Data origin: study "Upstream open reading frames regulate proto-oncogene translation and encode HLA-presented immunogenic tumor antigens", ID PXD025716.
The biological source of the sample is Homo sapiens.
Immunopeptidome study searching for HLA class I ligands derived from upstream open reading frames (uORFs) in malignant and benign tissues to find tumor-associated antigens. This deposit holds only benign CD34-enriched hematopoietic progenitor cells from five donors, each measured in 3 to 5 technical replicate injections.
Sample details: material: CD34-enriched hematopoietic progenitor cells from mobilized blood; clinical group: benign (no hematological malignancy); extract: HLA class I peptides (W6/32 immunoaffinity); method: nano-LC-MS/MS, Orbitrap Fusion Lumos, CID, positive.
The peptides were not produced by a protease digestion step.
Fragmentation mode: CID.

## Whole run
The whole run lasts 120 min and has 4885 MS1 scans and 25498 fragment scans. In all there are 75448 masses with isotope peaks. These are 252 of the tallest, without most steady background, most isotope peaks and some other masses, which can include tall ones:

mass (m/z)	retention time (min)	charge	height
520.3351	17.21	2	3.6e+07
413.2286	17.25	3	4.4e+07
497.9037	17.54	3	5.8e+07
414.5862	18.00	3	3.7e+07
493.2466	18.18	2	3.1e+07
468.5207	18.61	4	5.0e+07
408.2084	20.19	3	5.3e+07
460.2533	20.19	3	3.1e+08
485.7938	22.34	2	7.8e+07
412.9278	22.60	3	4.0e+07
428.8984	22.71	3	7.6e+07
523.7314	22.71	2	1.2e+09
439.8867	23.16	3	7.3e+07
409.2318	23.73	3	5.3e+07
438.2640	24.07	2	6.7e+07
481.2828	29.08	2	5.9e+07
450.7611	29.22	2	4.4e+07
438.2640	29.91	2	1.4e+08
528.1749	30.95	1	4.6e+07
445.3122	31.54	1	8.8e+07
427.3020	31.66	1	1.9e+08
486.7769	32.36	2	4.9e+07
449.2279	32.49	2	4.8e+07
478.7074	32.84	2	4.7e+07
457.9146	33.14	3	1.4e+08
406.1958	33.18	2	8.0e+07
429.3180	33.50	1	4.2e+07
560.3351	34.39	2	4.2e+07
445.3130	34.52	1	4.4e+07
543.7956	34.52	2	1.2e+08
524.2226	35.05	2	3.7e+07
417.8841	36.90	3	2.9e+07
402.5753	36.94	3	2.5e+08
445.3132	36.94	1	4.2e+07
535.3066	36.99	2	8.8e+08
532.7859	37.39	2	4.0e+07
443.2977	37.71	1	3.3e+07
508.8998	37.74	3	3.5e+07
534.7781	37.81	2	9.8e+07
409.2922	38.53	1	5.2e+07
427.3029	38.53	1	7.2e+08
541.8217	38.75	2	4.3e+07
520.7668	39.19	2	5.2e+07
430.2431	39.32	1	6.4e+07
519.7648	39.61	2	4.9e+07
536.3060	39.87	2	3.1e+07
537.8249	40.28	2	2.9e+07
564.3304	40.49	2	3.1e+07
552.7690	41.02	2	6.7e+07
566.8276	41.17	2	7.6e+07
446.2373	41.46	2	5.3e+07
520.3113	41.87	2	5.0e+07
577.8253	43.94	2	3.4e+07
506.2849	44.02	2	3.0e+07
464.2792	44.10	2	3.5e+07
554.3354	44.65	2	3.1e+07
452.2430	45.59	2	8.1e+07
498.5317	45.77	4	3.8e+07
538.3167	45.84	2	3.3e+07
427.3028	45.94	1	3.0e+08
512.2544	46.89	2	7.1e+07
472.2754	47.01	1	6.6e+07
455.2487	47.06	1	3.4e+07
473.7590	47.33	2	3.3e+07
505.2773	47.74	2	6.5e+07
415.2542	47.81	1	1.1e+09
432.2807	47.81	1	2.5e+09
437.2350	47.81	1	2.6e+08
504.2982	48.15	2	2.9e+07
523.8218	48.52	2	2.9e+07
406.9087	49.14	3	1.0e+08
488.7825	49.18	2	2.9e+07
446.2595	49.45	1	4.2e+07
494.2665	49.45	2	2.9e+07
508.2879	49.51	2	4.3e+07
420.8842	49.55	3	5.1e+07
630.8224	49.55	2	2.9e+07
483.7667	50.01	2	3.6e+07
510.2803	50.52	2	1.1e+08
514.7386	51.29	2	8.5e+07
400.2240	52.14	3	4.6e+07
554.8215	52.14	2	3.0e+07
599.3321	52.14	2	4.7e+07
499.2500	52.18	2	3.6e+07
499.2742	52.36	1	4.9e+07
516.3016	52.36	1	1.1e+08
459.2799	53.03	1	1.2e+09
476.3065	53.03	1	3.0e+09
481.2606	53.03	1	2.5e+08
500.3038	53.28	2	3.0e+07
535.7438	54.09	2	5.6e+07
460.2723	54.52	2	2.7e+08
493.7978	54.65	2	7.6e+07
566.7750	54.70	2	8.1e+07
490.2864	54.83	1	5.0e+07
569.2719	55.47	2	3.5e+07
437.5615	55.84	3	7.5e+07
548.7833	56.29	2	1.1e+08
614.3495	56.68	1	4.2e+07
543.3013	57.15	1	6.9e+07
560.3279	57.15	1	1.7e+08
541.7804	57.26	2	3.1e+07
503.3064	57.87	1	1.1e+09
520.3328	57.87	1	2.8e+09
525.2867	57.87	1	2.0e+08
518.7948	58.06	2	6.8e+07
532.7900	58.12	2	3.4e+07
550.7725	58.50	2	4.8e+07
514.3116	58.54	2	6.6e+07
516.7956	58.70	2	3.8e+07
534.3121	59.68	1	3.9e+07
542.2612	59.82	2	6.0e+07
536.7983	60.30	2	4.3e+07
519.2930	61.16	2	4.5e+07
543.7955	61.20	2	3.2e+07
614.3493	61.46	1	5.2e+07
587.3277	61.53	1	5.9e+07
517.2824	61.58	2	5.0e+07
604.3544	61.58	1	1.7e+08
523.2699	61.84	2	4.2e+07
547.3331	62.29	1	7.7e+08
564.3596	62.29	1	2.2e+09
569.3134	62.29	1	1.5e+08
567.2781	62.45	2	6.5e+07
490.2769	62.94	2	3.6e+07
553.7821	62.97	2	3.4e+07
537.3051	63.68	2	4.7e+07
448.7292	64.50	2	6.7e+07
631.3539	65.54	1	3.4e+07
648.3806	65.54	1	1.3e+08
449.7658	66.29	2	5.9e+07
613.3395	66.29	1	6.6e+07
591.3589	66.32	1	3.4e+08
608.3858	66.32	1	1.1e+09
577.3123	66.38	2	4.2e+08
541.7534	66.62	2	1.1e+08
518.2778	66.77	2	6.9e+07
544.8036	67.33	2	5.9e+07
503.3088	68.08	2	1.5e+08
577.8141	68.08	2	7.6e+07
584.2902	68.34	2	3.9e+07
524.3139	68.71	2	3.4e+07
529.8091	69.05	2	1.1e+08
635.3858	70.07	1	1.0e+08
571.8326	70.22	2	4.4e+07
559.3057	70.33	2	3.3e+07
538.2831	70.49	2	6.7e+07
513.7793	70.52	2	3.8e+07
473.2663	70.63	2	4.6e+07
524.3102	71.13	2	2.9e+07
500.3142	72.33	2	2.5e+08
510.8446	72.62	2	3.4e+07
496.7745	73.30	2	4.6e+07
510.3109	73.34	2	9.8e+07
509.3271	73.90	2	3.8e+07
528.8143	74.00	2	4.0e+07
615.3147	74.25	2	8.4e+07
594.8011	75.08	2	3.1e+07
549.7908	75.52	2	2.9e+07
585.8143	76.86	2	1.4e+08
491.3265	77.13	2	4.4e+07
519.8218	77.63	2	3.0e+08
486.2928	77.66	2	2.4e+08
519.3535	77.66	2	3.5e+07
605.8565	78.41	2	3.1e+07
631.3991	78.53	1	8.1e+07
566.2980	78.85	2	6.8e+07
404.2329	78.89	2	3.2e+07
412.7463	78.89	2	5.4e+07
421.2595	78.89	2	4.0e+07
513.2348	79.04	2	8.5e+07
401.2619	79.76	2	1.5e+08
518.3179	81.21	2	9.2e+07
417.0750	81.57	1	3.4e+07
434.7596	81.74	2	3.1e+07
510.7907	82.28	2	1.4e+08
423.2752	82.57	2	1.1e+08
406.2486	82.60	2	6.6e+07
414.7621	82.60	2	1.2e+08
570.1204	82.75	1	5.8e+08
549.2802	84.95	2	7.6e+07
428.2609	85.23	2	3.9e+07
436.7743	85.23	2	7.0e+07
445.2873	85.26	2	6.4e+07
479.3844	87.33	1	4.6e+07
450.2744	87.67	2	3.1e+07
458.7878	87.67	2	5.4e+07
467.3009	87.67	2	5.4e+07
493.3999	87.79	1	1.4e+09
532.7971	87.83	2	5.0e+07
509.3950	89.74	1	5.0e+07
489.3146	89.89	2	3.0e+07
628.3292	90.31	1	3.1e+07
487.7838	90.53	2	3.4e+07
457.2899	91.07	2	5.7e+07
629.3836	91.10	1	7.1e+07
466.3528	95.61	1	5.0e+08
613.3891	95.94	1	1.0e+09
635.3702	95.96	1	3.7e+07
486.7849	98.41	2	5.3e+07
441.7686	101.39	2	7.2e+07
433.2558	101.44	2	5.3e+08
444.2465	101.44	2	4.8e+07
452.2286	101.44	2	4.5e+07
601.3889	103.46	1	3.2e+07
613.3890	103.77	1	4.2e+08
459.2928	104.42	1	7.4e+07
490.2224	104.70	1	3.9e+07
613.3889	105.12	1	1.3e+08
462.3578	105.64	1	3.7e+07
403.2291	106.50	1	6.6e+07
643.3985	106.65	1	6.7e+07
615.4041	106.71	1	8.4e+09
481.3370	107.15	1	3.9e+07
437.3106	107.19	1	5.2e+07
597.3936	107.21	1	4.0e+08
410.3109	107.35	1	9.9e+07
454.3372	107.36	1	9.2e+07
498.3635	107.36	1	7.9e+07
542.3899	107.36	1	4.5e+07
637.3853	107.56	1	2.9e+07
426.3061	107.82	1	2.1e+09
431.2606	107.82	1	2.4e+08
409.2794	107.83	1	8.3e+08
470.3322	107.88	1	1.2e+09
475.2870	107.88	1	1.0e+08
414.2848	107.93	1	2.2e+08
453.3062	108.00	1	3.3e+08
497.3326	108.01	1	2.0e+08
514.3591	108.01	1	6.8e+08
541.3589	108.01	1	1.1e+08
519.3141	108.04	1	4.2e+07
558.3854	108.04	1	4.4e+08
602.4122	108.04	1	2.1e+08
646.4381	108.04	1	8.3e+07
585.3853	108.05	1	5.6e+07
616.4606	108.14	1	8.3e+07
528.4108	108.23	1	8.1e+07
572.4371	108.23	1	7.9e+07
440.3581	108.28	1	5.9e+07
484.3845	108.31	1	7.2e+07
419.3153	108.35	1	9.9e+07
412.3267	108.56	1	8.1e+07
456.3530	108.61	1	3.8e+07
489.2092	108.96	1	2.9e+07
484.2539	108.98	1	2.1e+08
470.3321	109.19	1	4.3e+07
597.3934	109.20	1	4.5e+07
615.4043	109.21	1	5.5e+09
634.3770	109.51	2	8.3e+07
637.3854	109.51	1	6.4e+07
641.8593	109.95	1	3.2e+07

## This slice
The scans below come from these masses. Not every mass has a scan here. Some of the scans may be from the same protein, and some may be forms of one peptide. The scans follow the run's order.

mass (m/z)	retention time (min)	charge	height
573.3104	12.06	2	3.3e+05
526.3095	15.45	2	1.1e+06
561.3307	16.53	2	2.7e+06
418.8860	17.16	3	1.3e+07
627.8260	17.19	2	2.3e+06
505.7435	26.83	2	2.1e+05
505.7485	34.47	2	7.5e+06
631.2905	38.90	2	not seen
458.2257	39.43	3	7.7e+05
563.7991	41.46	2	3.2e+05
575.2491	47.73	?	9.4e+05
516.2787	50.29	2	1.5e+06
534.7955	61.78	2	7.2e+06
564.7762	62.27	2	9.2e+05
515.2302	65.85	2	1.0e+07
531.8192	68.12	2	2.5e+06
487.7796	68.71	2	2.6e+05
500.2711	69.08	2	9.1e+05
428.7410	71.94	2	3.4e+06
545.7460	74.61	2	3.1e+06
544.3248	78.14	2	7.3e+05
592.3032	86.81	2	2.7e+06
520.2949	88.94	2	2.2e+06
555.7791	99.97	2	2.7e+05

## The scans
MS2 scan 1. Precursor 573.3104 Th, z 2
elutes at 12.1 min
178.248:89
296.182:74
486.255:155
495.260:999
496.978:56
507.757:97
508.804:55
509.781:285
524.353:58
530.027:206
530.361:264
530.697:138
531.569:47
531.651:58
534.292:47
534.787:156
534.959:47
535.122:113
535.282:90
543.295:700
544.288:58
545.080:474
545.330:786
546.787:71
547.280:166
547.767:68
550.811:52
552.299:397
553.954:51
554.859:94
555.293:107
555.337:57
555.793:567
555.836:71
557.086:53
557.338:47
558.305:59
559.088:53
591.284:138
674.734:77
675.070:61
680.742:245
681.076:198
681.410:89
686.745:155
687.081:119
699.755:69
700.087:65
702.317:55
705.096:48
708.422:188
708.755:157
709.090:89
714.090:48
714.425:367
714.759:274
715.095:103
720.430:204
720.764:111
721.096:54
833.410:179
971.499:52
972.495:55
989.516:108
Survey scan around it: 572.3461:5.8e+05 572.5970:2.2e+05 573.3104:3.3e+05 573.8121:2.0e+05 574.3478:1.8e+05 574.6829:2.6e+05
Suggested sequence: RRLESSGAGGR (probable, 90%)
From: Myeloid leukemia factor 2 (MLF2, Q15773)
Annotation: {"591.284": "y7", "833.410": "y9", "989.516": "y10", "495.260": "y10 2+", "555.337": "b4", "971.499": "b10", "486.255": "b10 2+", "702.317": "y8-H2O", "972.495": "y10-NH3", "296.182": "b2-NH3"}

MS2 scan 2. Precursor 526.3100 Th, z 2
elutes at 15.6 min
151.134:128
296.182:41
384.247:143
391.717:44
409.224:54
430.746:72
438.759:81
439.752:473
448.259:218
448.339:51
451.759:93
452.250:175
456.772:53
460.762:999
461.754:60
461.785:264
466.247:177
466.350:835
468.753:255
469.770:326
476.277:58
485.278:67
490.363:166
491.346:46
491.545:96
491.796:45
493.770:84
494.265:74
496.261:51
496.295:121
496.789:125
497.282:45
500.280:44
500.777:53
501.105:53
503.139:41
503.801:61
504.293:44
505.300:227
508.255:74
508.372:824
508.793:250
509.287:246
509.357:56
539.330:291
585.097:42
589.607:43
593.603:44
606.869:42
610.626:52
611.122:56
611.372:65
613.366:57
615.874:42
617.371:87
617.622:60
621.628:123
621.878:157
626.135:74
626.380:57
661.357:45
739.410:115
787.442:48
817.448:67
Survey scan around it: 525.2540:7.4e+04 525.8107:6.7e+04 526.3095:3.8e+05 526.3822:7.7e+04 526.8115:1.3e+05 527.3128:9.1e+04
Suggested sequence: RRAEGPPRL (confident, 99%)
From: Myeloid leukemia factor 2 (MLF2, Q15773)
Annotation: {"539.330": "y5", "739.410": "y7", "448.259": "y8 2+", "384.247": "b3", "460.762": "b8 2+", "296.182": "b2-NH3", "496.261": "b4-NH3", "451.759": "b8-H2O 2+", "452.250": "b8-NH3 2+"}

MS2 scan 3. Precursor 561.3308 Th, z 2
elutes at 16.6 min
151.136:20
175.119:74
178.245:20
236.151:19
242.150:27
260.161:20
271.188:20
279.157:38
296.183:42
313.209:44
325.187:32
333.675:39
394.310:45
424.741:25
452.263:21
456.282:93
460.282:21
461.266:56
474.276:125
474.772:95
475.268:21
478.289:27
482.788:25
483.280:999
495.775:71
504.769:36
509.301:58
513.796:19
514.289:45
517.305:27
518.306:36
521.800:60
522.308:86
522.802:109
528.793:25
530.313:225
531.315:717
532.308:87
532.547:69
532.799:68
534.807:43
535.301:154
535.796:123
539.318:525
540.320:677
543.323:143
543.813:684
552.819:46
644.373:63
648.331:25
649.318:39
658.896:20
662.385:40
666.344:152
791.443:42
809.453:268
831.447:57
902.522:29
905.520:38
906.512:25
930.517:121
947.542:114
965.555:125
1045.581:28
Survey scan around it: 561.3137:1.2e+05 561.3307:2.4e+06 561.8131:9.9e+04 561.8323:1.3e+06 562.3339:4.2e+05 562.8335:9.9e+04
Suggested sequence: RRFTTSVVR (confident, 99%)
From: Cytochrome c oxidase subunit 7C, mitochondrial (COX7C, P15954)
Annotation: {"175.119": "y1", "809.453": "y7", "965.555": "y8", "483.280": "y8 2+", "313.209": "b2", "460.282": "b3", "424.741": "b7 2+", "947.542": "b8", "474.276": "b8 2+", "791.443": "y7-H2O", "474.772": "y8-NH3 2+", "296.183": "b2-NH3", "831.447": "b7-NH3", "930.517": "b8-NH3", "552.819": "prec-NH3 2+"}

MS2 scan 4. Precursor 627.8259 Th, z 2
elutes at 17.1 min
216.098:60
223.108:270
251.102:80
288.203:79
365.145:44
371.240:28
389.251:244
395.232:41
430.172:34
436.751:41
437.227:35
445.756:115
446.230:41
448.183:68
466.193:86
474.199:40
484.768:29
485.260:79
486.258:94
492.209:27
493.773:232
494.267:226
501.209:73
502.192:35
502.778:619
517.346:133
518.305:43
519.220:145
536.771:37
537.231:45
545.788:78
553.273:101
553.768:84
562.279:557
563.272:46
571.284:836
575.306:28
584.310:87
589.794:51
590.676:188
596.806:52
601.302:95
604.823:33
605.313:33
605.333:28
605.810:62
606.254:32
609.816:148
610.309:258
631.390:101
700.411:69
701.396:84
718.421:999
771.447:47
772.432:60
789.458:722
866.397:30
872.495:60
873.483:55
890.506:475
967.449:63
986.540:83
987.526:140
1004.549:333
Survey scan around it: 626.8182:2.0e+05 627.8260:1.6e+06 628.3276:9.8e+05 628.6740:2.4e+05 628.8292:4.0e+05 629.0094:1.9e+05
Suggested sequence: SYNTASNKTRL (confident, 99%)
From: Large ribosomal subunit protein eL34 (RPL34, P49207)
Annotation: {"288.203": "y2", "389.251": "y3", "517.346": "y4", "631.390": "y5", "718.421": "y6", "789.458": "y7", "395.232": "y7 2+", "890.506": "y8", "445.756": "y8 2+", "1004.549": "y9", "502.778": "y9 2+", "584.310": "y10 2+", "251.102": "b2", "365.145": "b3", "466.193": "b4", "537.231": "b5", "866.397": "b8", "967.449": "b9", "562.279": "b10 2+", "371.240": "y3-H2O", "700.411": "y6-H2O", "701.396": "y6-NH3", "771.447": "y7-H2O", "772.432": "y7-NH3", "872.495": "y8-H2O", "873.483": "y8-NH3", "436.751": "y8-H2O 2+", "986.540": "y9-H2O", "987.526": "y9-NH3", "493.773": "y9-H2O 2+", "494.267": "y9-NH3 2+", "575.306": "y10-H2O 2+", "448.183": "b4-H2O", "519.220": "b5-H2O", "606.254": "b6-H2O", "553.273": "b10-H2O 2+", "553.768": "b10-NH3 2+", "223.108": "a2", "216.098": "NT internal"}

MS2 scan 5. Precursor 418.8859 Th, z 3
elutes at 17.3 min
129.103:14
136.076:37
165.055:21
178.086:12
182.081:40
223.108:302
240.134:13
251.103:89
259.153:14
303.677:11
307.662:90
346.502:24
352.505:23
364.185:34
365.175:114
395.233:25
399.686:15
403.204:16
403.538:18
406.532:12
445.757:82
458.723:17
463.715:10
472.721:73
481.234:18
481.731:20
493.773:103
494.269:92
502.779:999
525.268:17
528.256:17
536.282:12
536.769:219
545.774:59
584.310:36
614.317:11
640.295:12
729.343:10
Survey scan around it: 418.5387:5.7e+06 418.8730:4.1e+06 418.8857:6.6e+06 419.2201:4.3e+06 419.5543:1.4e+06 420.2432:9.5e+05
The same neutral mass as scan 4, at another charge and at about the same time. Shared peaks include that scan's b2, y7 2+, y8 2+, y9 2+ and y10 2+.
Suggested sequence: SYNTASNKTRL (probable, 90%)
From: Large ribosomal subunit protein eL34 (RPL34, P49207)
Annotation: {"395.233": "y7 2+", "445.757": "y8 2+", "502.779": "y9 2+", "584.310": "y10 2+", "251.103": "b2", "493.773": "y9-H2O 2+", "494.269": "y9-NH3 2+", "223.108": "a2", "136.076": "immonium Y"}
Looks chimeric with: RRWDDSQKY [z=3] - y1 182.081, y4 525.268, b4 614.317, y5 640.295, b5 729.343

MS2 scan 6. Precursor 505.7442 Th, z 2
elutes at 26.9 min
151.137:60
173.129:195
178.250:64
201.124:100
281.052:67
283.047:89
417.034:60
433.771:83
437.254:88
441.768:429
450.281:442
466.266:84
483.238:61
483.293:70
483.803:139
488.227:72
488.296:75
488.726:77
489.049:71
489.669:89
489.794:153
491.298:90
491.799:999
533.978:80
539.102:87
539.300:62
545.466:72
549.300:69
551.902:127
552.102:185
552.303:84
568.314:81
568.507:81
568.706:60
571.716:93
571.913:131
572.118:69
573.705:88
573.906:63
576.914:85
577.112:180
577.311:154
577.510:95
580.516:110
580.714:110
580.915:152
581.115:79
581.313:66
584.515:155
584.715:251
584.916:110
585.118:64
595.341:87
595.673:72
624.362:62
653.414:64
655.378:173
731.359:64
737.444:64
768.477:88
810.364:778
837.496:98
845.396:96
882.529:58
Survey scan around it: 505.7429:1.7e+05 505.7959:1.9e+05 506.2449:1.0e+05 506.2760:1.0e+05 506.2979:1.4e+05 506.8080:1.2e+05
Suggested sequence: SIDKTGENF (unlikely, 35%)
From: Small ribosomal subunit protein eS4, X isoform (RPS4X, P62701), if the peptide is right
Annotation: {"810.364": "y7", "201.124": "b2", "731.359": "b7", "845.396": "b8", "173.129": "a2"}

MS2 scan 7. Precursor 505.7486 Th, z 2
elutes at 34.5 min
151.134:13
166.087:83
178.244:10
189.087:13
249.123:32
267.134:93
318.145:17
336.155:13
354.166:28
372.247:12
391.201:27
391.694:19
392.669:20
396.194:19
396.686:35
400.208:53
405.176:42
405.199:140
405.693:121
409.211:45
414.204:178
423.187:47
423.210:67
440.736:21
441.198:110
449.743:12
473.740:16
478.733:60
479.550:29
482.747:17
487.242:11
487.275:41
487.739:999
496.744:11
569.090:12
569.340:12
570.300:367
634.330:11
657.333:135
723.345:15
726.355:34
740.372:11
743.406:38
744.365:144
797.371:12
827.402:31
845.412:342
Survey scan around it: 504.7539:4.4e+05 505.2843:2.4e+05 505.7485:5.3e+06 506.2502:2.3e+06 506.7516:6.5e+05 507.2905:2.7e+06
Suggested sequence: GRADGISSTF (confident, 99%)
From: Integrin alpha-4 (ITGA4, P13612)
Annotation: {"166.087": "y1", "267.134": "y2", "354.166": "y3", "441.198": "y4", "797.371": "y8", "570.300": "b6", "657.333": "b7", "744.365": "b8", "845.412": "b9", "423.210": "b9 2+", "249.123": "y2-H2O", "336.155": "y3-H2O", "423.187": "y4-H2O", "726.355": "b8-H2O", "827.402": "b9-H2O", "414.204": "b9-H2O 2+", "496.744": "prec-H2O 2+", "189.087": "ST internal"}

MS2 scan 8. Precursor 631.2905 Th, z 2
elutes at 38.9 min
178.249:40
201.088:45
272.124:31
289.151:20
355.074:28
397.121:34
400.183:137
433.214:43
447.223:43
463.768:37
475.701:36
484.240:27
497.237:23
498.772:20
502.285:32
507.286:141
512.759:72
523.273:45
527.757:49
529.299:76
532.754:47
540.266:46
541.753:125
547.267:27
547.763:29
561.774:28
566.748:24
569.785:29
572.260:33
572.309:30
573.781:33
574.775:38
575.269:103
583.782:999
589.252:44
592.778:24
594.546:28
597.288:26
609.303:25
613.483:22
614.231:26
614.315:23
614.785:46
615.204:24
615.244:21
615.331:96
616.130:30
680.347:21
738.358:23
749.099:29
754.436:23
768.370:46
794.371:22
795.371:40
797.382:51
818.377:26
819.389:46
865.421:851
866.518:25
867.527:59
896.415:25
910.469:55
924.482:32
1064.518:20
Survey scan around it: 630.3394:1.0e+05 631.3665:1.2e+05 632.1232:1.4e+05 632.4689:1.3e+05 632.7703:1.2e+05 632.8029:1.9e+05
Suggested sequence: none found

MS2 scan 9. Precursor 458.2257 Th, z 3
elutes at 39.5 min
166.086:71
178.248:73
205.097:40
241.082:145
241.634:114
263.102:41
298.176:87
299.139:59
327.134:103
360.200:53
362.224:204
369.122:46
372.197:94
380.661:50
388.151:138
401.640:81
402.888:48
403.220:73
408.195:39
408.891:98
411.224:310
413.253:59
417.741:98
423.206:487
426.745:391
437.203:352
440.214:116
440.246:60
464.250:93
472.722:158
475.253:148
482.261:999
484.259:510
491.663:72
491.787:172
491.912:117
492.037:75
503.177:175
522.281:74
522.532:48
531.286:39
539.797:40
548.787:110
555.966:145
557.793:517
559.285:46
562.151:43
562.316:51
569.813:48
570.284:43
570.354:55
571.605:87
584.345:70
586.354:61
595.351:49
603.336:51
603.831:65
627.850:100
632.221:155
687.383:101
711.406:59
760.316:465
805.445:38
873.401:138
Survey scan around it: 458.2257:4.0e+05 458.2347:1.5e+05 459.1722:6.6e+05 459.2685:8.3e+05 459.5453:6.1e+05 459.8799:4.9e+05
Suggested sequence: EEFDEKIATKY (confident, 99%)
From: DNA polymerase alpha catalytic subunit (POLA1, P09884)
Annotation: {"411.224": "y3", "482.261": "y4", "241.634": "y4 2+", "595.351": "y5", "298.176": "y5 2+", "362.224": "y6 2+", "426.745": "y7 2+", "484.259": "y8 2+", "557.793": "y9 2+", "372.197": "y9 3+", "464.250": "y4-H2O", "417.741": "y7-H2O 2+", "475.253": "y8-H2O 2+", "548.787": "y9-H2O 2+", "241.082": "b2-H2O", "388.151": "b3-H2O", "503.177": "b4-H2O", "632.221": "b5-H2O", "760.316": "b6-H2O", "380.661": "b6-H2O 2+", "873.401": "b7-H2O", "437.203": "b7-H2O 2+", "472.722": "b8-H2O 2+", "263.102": "FD internal"}

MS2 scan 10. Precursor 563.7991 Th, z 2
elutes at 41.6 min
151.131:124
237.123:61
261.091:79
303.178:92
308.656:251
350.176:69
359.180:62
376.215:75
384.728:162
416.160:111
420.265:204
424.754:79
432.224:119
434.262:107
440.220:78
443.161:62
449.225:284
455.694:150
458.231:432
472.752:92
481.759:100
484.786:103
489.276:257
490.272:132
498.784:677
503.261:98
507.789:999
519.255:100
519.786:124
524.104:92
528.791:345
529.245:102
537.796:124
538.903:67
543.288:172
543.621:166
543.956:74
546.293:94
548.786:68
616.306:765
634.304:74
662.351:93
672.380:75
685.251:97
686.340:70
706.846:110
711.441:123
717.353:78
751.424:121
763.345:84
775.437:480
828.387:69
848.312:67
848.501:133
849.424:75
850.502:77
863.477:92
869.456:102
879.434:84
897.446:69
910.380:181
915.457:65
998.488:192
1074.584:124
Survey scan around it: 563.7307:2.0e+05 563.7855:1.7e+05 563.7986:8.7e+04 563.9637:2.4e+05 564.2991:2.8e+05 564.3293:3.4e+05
Suggested sequence: KELNILHEM (probable, 90%)
From: Integrin alpha-4 (ITGA4, P13612)
Annotation: {"416.160": "y3", "529.245": "y4", "869.456": "y7", "711.441": "b6", "848.501": "b7", "424.754": "b7 2+", "489.276": "b8 2+", "261.091": "y2-H2O"}

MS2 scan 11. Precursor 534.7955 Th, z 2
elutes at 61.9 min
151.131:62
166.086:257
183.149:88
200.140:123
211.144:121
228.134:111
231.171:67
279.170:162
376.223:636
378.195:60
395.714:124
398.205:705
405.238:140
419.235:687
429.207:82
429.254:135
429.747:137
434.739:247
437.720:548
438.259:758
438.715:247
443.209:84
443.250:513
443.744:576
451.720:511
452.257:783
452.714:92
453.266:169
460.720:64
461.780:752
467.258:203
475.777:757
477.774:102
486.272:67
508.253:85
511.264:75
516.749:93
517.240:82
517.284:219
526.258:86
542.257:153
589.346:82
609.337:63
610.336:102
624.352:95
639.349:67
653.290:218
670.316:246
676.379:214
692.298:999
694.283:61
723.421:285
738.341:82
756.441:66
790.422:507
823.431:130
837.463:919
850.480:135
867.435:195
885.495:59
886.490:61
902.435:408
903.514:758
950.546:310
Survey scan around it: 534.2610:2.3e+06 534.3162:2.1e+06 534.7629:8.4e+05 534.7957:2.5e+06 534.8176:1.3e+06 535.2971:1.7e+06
Suggested sequence: FATRLSNIF (possible, 60%); alternatively FATRISNIF (unlikely, 35%)
Mass alone cannot separate the I and L versions.
From: Small ribosomal subunit protein eS4, X isoform (RPS4X, P62701) (or a close relative)
Annotation under the best match: {"166.086": "y1", "279.170": "y2", "850.480": "y7", "589.346": "b5", "676.379": "b6", "790.422": "b7", "395.714": "b7 2+", "903.514": "b8", "452.257": "b8 2+", "885.495": "b8-H2O", "443.250": "b8-H2O 2+", "443.744": "b8-NH3 2+"}
Looks chimeric with: IPYHIVNIV [z=2] - b2 211.144, y2 231.171, b4 511.264, b5 624.352, b6 723.421, b7 837.463, b8 950.546

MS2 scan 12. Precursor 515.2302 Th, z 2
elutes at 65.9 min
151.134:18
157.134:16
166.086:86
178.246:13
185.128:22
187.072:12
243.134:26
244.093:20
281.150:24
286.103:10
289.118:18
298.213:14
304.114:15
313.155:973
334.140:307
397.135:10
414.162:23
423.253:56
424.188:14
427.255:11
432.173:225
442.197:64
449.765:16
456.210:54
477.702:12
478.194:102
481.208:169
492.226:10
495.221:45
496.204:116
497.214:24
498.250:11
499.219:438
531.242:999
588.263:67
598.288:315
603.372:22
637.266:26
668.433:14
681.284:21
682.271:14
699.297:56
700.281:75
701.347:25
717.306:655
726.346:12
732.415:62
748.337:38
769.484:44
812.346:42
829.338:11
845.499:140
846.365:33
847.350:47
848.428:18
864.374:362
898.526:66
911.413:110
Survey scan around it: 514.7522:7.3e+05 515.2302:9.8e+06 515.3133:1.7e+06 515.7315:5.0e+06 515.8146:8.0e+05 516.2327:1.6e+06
Suggested sequence: STDQVGEFF (confident, 99%)
From: TATA-binding protein-associated factor 2N (TAF15, Q92804)
Annotation: {"166.086": "y1", "313.155": "y2", "442.197": "y3", "499.219": "y4", "598.288": "y5", "726.346": "y6", "304.114": "b3", "432.173": "b4", "531.242": "b5", "588.263": "b6", "717.306": "b7", "864.374": "b8", "424.188": "y3-H2O", "481.208": "y4-H2O", "286.103": "b3-H2O", "414.162": "b4-H2O", "699.297": "b7-H2O", "700.281": "b7-NH3", "846.365": "b8-H2O", "847.350": "b8-NH3", "187.072": "GE internal", "244.093": "DQ internal", "334.140": "GEF internal"}

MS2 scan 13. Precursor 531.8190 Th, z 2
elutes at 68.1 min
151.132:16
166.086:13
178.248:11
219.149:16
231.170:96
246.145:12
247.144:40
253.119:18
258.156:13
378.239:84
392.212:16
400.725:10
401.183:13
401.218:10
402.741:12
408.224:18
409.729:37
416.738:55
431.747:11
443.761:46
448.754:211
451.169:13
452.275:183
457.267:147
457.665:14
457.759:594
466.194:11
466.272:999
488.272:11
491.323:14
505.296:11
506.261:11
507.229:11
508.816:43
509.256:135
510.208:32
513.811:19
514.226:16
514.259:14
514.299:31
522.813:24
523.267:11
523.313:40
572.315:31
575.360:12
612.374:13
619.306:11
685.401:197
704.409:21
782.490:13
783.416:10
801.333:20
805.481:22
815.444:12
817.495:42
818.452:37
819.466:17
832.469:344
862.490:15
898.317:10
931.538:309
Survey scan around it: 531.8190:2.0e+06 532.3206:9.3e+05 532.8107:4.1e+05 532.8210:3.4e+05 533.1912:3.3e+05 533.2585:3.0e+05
Suggested sequence: TRLSNIFVI (possible, 60%); alternatively TRISNIFVI (unlikely, 35%)
Mass alone cannot separate the I and L versions.
From: Small ribosomal subunit protein eS4, X isoform (RPS4X, P62701) (or a close relative)
Annotation under the best match: {"231.170": "y2", "378.239": "y3", "491.323": "y4", "805.481": "y7", "258.156": "b2", "572.315": "b5", "685.401": "b6", "832.469": "b7", "416.738": "b7 2+", "931.538": "b8", "466.272": "b8 2+", "815.444": "b7-NH3", "408.224": "b7-NH3 2+", "457.267": "b8-H2O 2+", "457.759": "b8-NH3 2+", "522.813": "prec-H2O 2+", "219.149": "FV-CO internal", "247.144": "FV internal"}

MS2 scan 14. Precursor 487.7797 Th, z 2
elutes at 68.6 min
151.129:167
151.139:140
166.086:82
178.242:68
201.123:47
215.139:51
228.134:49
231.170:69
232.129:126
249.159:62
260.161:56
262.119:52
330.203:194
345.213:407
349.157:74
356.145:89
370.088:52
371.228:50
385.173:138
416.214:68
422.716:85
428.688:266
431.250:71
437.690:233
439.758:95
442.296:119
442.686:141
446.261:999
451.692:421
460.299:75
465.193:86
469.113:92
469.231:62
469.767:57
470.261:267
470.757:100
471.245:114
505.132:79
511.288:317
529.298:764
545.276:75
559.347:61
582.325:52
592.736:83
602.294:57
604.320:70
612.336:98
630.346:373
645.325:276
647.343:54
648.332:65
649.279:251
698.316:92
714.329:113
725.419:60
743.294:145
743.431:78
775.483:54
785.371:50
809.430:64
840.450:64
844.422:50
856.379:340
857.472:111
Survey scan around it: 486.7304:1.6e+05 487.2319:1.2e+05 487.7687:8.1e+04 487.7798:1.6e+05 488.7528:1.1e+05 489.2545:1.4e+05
Suggested sequence: SLNTLTLNV (confident, 99%)
From: Flotillin-1 (FLOT1, O75955)
Annotation: {"232.129": "y2", "345.213": "y3", "446.261": "y4", "559.347": "y5", "201.123": "b2", "416.214": "b4", "529.298": "b5", "630.346": "b6", "743.431": "b7", "857.472": "b8", "511.288": "b5-H2O", "612.336": "b6-H2O", "725.419": "b7-H2O", "840.450": "b8-NH3"}

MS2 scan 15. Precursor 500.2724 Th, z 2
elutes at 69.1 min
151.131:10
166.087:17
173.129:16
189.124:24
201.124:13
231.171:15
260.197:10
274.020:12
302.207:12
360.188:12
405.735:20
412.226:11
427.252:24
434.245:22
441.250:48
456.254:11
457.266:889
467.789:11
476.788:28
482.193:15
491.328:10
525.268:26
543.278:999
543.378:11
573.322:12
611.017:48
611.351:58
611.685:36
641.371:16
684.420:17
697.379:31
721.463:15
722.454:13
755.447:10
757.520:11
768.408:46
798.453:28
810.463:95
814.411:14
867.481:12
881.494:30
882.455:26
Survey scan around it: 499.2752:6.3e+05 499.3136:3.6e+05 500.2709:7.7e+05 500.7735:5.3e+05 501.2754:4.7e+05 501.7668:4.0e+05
Suggested sequence: SLQDVPELV (probable, 95%)
From: Refilin-B (RFLNB, Q8N5W9)
Annotation: {"231.171": "y2", "457.266": "y4", "201.124": "b2", "543.278": "b5", "882.455": "b8", "525.268": "b5-H2O", "173.129": "a2"}

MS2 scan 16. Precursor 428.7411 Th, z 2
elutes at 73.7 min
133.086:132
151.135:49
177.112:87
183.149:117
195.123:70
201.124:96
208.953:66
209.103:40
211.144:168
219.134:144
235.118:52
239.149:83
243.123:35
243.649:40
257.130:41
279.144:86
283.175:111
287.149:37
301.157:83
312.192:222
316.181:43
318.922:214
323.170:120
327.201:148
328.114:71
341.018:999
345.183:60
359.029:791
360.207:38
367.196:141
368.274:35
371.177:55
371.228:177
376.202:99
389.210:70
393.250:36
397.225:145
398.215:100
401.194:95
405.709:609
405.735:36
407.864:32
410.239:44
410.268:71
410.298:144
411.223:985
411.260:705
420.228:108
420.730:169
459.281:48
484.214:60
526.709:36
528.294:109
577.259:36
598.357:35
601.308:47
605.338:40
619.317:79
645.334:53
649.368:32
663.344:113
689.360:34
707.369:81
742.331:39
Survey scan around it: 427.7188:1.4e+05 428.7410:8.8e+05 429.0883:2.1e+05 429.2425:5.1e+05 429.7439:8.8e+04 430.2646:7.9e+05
Suggested sequence: unknown

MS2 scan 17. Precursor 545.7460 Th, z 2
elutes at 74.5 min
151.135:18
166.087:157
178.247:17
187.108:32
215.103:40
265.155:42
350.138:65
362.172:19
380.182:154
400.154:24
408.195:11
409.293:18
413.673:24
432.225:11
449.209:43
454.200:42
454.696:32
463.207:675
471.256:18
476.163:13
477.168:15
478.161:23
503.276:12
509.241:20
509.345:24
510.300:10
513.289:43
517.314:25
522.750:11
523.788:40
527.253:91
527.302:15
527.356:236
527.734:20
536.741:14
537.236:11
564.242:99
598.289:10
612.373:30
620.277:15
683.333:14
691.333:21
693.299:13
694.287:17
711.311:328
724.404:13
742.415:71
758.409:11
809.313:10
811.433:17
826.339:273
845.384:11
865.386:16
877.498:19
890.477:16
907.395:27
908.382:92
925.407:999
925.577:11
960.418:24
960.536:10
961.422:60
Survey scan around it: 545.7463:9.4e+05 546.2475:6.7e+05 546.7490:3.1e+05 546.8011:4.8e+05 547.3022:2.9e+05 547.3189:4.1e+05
Suggested sequence: QYSNAFDVF (confident, 99%)
From: Protein Tob1 (TOB1, P50616)
Annotation: {"166.087": "y1", "265.155": "y2", "380.182": "y3", "527.253": "y4", "598.289": "y5", "564.242": "b5", "711.311": "b6", "826.339": "b7", "925.407": "b8", "362.172": "y3-H2O", "509.241": "y4-H2O", "693.299": "b6-H2O", "694.287": "b6-NH3", "809.313": "b7-NH3", "907.395": "b8-H2O", "908.382": "b8-NH3", "536.741": "prec-H2O 2+", "537.236": "prec-NH3 2+", "187.108": "DV-CO internal", "215.103": "DV internal"}

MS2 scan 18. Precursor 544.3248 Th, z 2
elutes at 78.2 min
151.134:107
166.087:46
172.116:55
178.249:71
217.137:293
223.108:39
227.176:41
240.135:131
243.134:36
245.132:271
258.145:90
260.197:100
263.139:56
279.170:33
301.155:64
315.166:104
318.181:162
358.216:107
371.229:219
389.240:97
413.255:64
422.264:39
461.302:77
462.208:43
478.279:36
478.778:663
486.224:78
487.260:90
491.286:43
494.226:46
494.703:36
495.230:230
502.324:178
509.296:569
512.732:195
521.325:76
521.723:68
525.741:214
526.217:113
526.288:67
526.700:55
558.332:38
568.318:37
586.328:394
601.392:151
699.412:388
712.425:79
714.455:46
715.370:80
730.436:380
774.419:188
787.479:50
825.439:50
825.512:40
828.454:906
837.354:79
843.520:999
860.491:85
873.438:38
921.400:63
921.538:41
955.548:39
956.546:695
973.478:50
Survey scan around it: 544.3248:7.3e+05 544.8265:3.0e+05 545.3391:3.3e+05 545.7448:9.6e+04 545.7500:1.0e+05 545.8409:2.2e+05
Suggested sequence: MLIEVIEKL (confident, 99%)
From: AP-3 complex subunit beta-1 (AP3B1, O00203)
Annotation: {"260.197": "y2", "389.240": "y3", "502.324": "y4", "601.392": "y5", "730.436": "y6", "843.520": "y7", "422.264": "y7 2+", "245.132": "b2", "358.216": "b3", "487.260": "b4", "586.328": "b5", "699.412": "b6", "828.454": "b7", "956.546": "b8", "478.778": "b8 2+", "371.229": "y3-H2O", "712.425": "y6-H2O", "825.512": "y7-H2O", "413.255": "y7-H2O 2+", "568.318": "b5-H2O", "217.137": "a2", "558.332": "a5", "227.176": "LI internal", "240.135": "EK-H2O internal", "243.134": "IE internal", "258.145": "EK internal"}

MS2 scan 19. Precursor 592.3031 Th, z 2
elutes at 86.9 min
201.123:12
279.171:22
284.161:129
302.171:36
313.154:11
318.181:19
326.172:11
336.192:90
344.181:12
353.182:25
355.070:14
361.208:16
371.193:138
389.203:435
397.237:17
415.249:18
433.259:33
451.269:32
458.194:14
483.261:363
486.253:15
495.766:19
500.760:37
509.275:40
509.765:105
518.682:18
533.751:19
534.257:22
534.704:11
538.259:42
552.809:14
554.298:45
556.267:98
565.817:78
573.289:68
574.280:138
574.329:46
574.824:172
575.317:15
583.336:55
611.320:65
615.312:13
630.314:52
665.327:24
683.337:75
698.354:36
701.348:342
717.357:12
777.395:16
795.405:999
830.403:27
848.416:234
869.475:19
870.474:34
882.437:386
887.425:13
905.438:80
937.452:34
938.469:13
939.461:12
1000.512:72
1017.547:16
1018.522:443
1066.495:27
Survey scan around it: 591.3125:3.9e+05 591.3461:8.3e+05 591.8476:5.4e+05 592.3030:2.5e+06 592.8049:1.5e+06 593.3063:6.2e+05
Suggested sequence: STISPSGAFGLF (confident, 99%)
From: AP-3 complex subunit beta-1 (AP3B1, O00203)
Annotation: {"279.171": "y2", "336.192": "y3", "483.261": "y4", "554.298": "y5", "611.320": "y6", "698.354": "y7", "795.405": "y8", "882.437": "y9", "302.171": "b3", "389.203": "b4", "486.253": "b5", "573.289": "b6", "630.314": "b7", "701.348": "b8", "848.416": "b9", "905.438": "b10", "1018.522": "b11", "318.181": "y3-H2O", "777.395": "y8-H2O", "284.161": "b3-H2O", "371.193": "b4-H2O", "683.337": "b8-H2O", "830.403": "b9-H2O", "887.425": "b10-H2O", "1000.512": "b11-H2O", "361.208": "a4", "201.123": "IS internal", "313.154": "PSGA internal"}

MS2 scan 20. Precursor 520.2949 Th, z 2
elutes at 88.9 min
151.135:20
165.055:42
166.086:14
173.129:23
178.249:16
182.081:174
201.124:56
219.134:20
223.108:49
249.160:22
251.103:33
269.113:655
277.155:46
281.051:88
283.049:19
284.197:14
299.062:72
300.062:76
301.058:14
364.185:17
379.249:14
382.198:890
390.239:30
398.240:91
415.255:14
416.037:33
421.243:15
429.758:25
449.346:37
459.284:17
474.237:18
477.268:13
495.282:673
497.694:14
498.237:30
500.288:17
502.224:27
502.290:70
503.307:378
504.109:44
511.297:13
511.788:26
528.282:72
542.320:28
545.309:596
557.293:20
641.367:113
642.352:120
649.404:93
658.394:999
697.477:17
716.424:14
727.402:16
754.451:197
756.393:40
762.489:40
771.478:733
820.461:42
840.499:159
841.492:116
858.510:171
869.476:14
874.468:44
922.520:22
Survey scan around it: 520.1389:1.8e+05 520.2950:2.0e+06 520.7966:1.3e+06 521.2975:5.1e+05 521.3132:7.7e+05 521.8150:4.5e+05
Suggested sequence: VALNFIISY (confident, 99%)
From: Protein Tob1 (TOB1, P50616) (or a close relative)
Annotation: {"182.081": "y1", "269.113": "y2", "382.198": "y3", "495.282": "y4", "642.352": "y5", "756.393": "y6", "869.476": "y7", "284.197": "b3", "398.240": "b4", "545.309": "b5", "658.394": "b6", "771.478": "b7", "858.510": "b8", "251.103": "y2-H2O", "364.185": "y3-H2O", "477.268": "y4-H2O", "528.282": "b5-NH3", "641.367": "b6-NH3", "754.451": "b7-NH3", "840.499": "b8-H2O", "511.788": "prec-NH3 2+", "173.129": "IS-CO internal", "201.124": "IS internal"}

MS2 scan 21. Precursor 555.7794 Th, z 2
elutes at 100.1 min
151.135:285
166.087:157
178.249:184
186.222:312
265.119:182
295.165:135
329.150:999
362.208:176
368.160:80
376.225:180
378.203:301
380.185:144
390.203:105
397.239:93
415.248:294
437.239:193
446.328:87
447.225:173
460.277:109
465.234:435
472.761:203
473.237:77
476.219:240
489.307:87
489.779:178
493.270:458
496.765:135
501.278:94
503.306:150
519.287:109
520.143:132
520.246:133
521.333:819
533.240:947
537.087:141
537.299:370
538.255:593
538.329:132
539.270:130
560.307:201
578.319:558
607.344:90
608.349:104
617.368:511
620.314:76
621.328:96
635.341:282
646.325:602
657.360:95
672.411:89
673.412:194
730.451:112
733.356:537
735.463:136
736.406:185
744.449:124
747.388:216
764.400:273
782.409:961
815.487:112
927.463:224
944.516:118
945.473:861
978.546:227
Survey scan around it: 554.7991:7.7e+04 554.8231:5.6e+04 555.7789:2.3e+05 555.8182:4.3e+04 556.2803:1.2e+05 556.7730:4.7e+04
Suggested sequence: TYLSLGFYF (confident, 99%)
From: Ferritin light chain (FTL, P02792)
Annotation: {"166.087": "y1", "329.150": "y2", "476.219": "y3", "533.240": "y4", "646.325": "y5", "733.356": "y6", "265.119": "b2", "378.203": "b3", "465.234": "b4", "578.319": "b5", "635.341": "b6", "782.409": "b7", "945.473": "b8", "447.225": "b4-H2O", "560.307": "b5-H2O", "764.400": "b7-H2O", "927.463": "b8-H2O", "437.239": "a4", "607.344": "a6", "368.160": "GFY internal"}

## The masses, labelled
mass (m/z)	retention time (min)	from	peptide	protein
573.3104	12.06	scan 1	RRLESSGAGGR	MLF2
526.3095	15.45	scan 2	RRAEGPPRL	MLF2
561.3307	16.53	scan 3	RRFTTSVVR	COX7C
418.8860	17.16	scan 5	SYNTASNKTRL	RPL34
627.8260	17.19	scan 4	SYNTASNKTRL	RPL34
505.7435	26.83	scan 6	SIDKTGENF (only a guess)	RPS4X, if the peptide is right
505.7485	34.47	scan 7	GRADGISSTF	ITGA4
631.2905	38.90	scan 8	unassigned	-
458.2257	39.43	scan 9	EEFDEKIATKY	POLA1
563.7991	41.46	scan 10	KELNILHEM	ITGA4
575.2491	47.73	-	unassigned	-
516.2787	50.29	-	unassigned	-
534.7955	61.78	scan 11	FATRLSNIF (I or L uncertain)	RPS4X (or a close relative)
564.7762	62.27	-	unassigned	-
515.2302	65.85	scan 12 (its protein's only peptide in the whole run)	STDQVGEFF	TAF15 (rests on one peptide)
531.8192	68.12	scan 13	TRLSNIFVI (I or L uncertain)	RPS4X (or a close relative)
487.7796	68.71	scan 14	SLNTLTLNV	FLOT1
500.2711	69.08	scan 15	SLQDVPELV	RFLNB
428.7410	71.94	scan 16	unassigned	-
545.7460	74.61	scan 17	QYSNAFDVF	TOB1
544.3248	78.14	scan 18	MLIEVIEKL	AP3B1
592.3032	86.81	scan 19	STISPSGAFGLF	AP3B1
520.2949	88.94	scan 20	VALNFIISY	TOB1 (or a close relative)
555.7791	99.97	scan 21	TYLSLGFYF	FTL

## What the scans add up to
- Scans 1 and 2: 2 peptides of Myeloid leukemia factor 2 (MLF2, Q15773). These scans cover residues 212-230 of its 248 residues.
- Scans 7 and 10: 2 peptides of Integrin alpha-4 (ITGA4, P13612). These scans cover residues 289-297 and 405-414 of its 1032 residues.
- Scans 11 and 13: 2 peptides of Small ribosomal subunit protein eS4, X isoform (RPS4X, P62701). These scans cover residues 218-228 of its 263 residues. Each could also come from a close relative. Scan 6 may belong here too.
- Scans 17 and 20: 2 peptides of Protein Tob1 (TOB1, P50616). These scans cover residues 7-15 and 302-310 of its 345 residues. 1 of the peptides could also come from a close relative.
- Scans 18 and 19: 2 peptides of AP-3 complex subunit beta-1 (AP3B1, O00203). These scans cover residues 26-37 and 187-195 of its 1094 residues.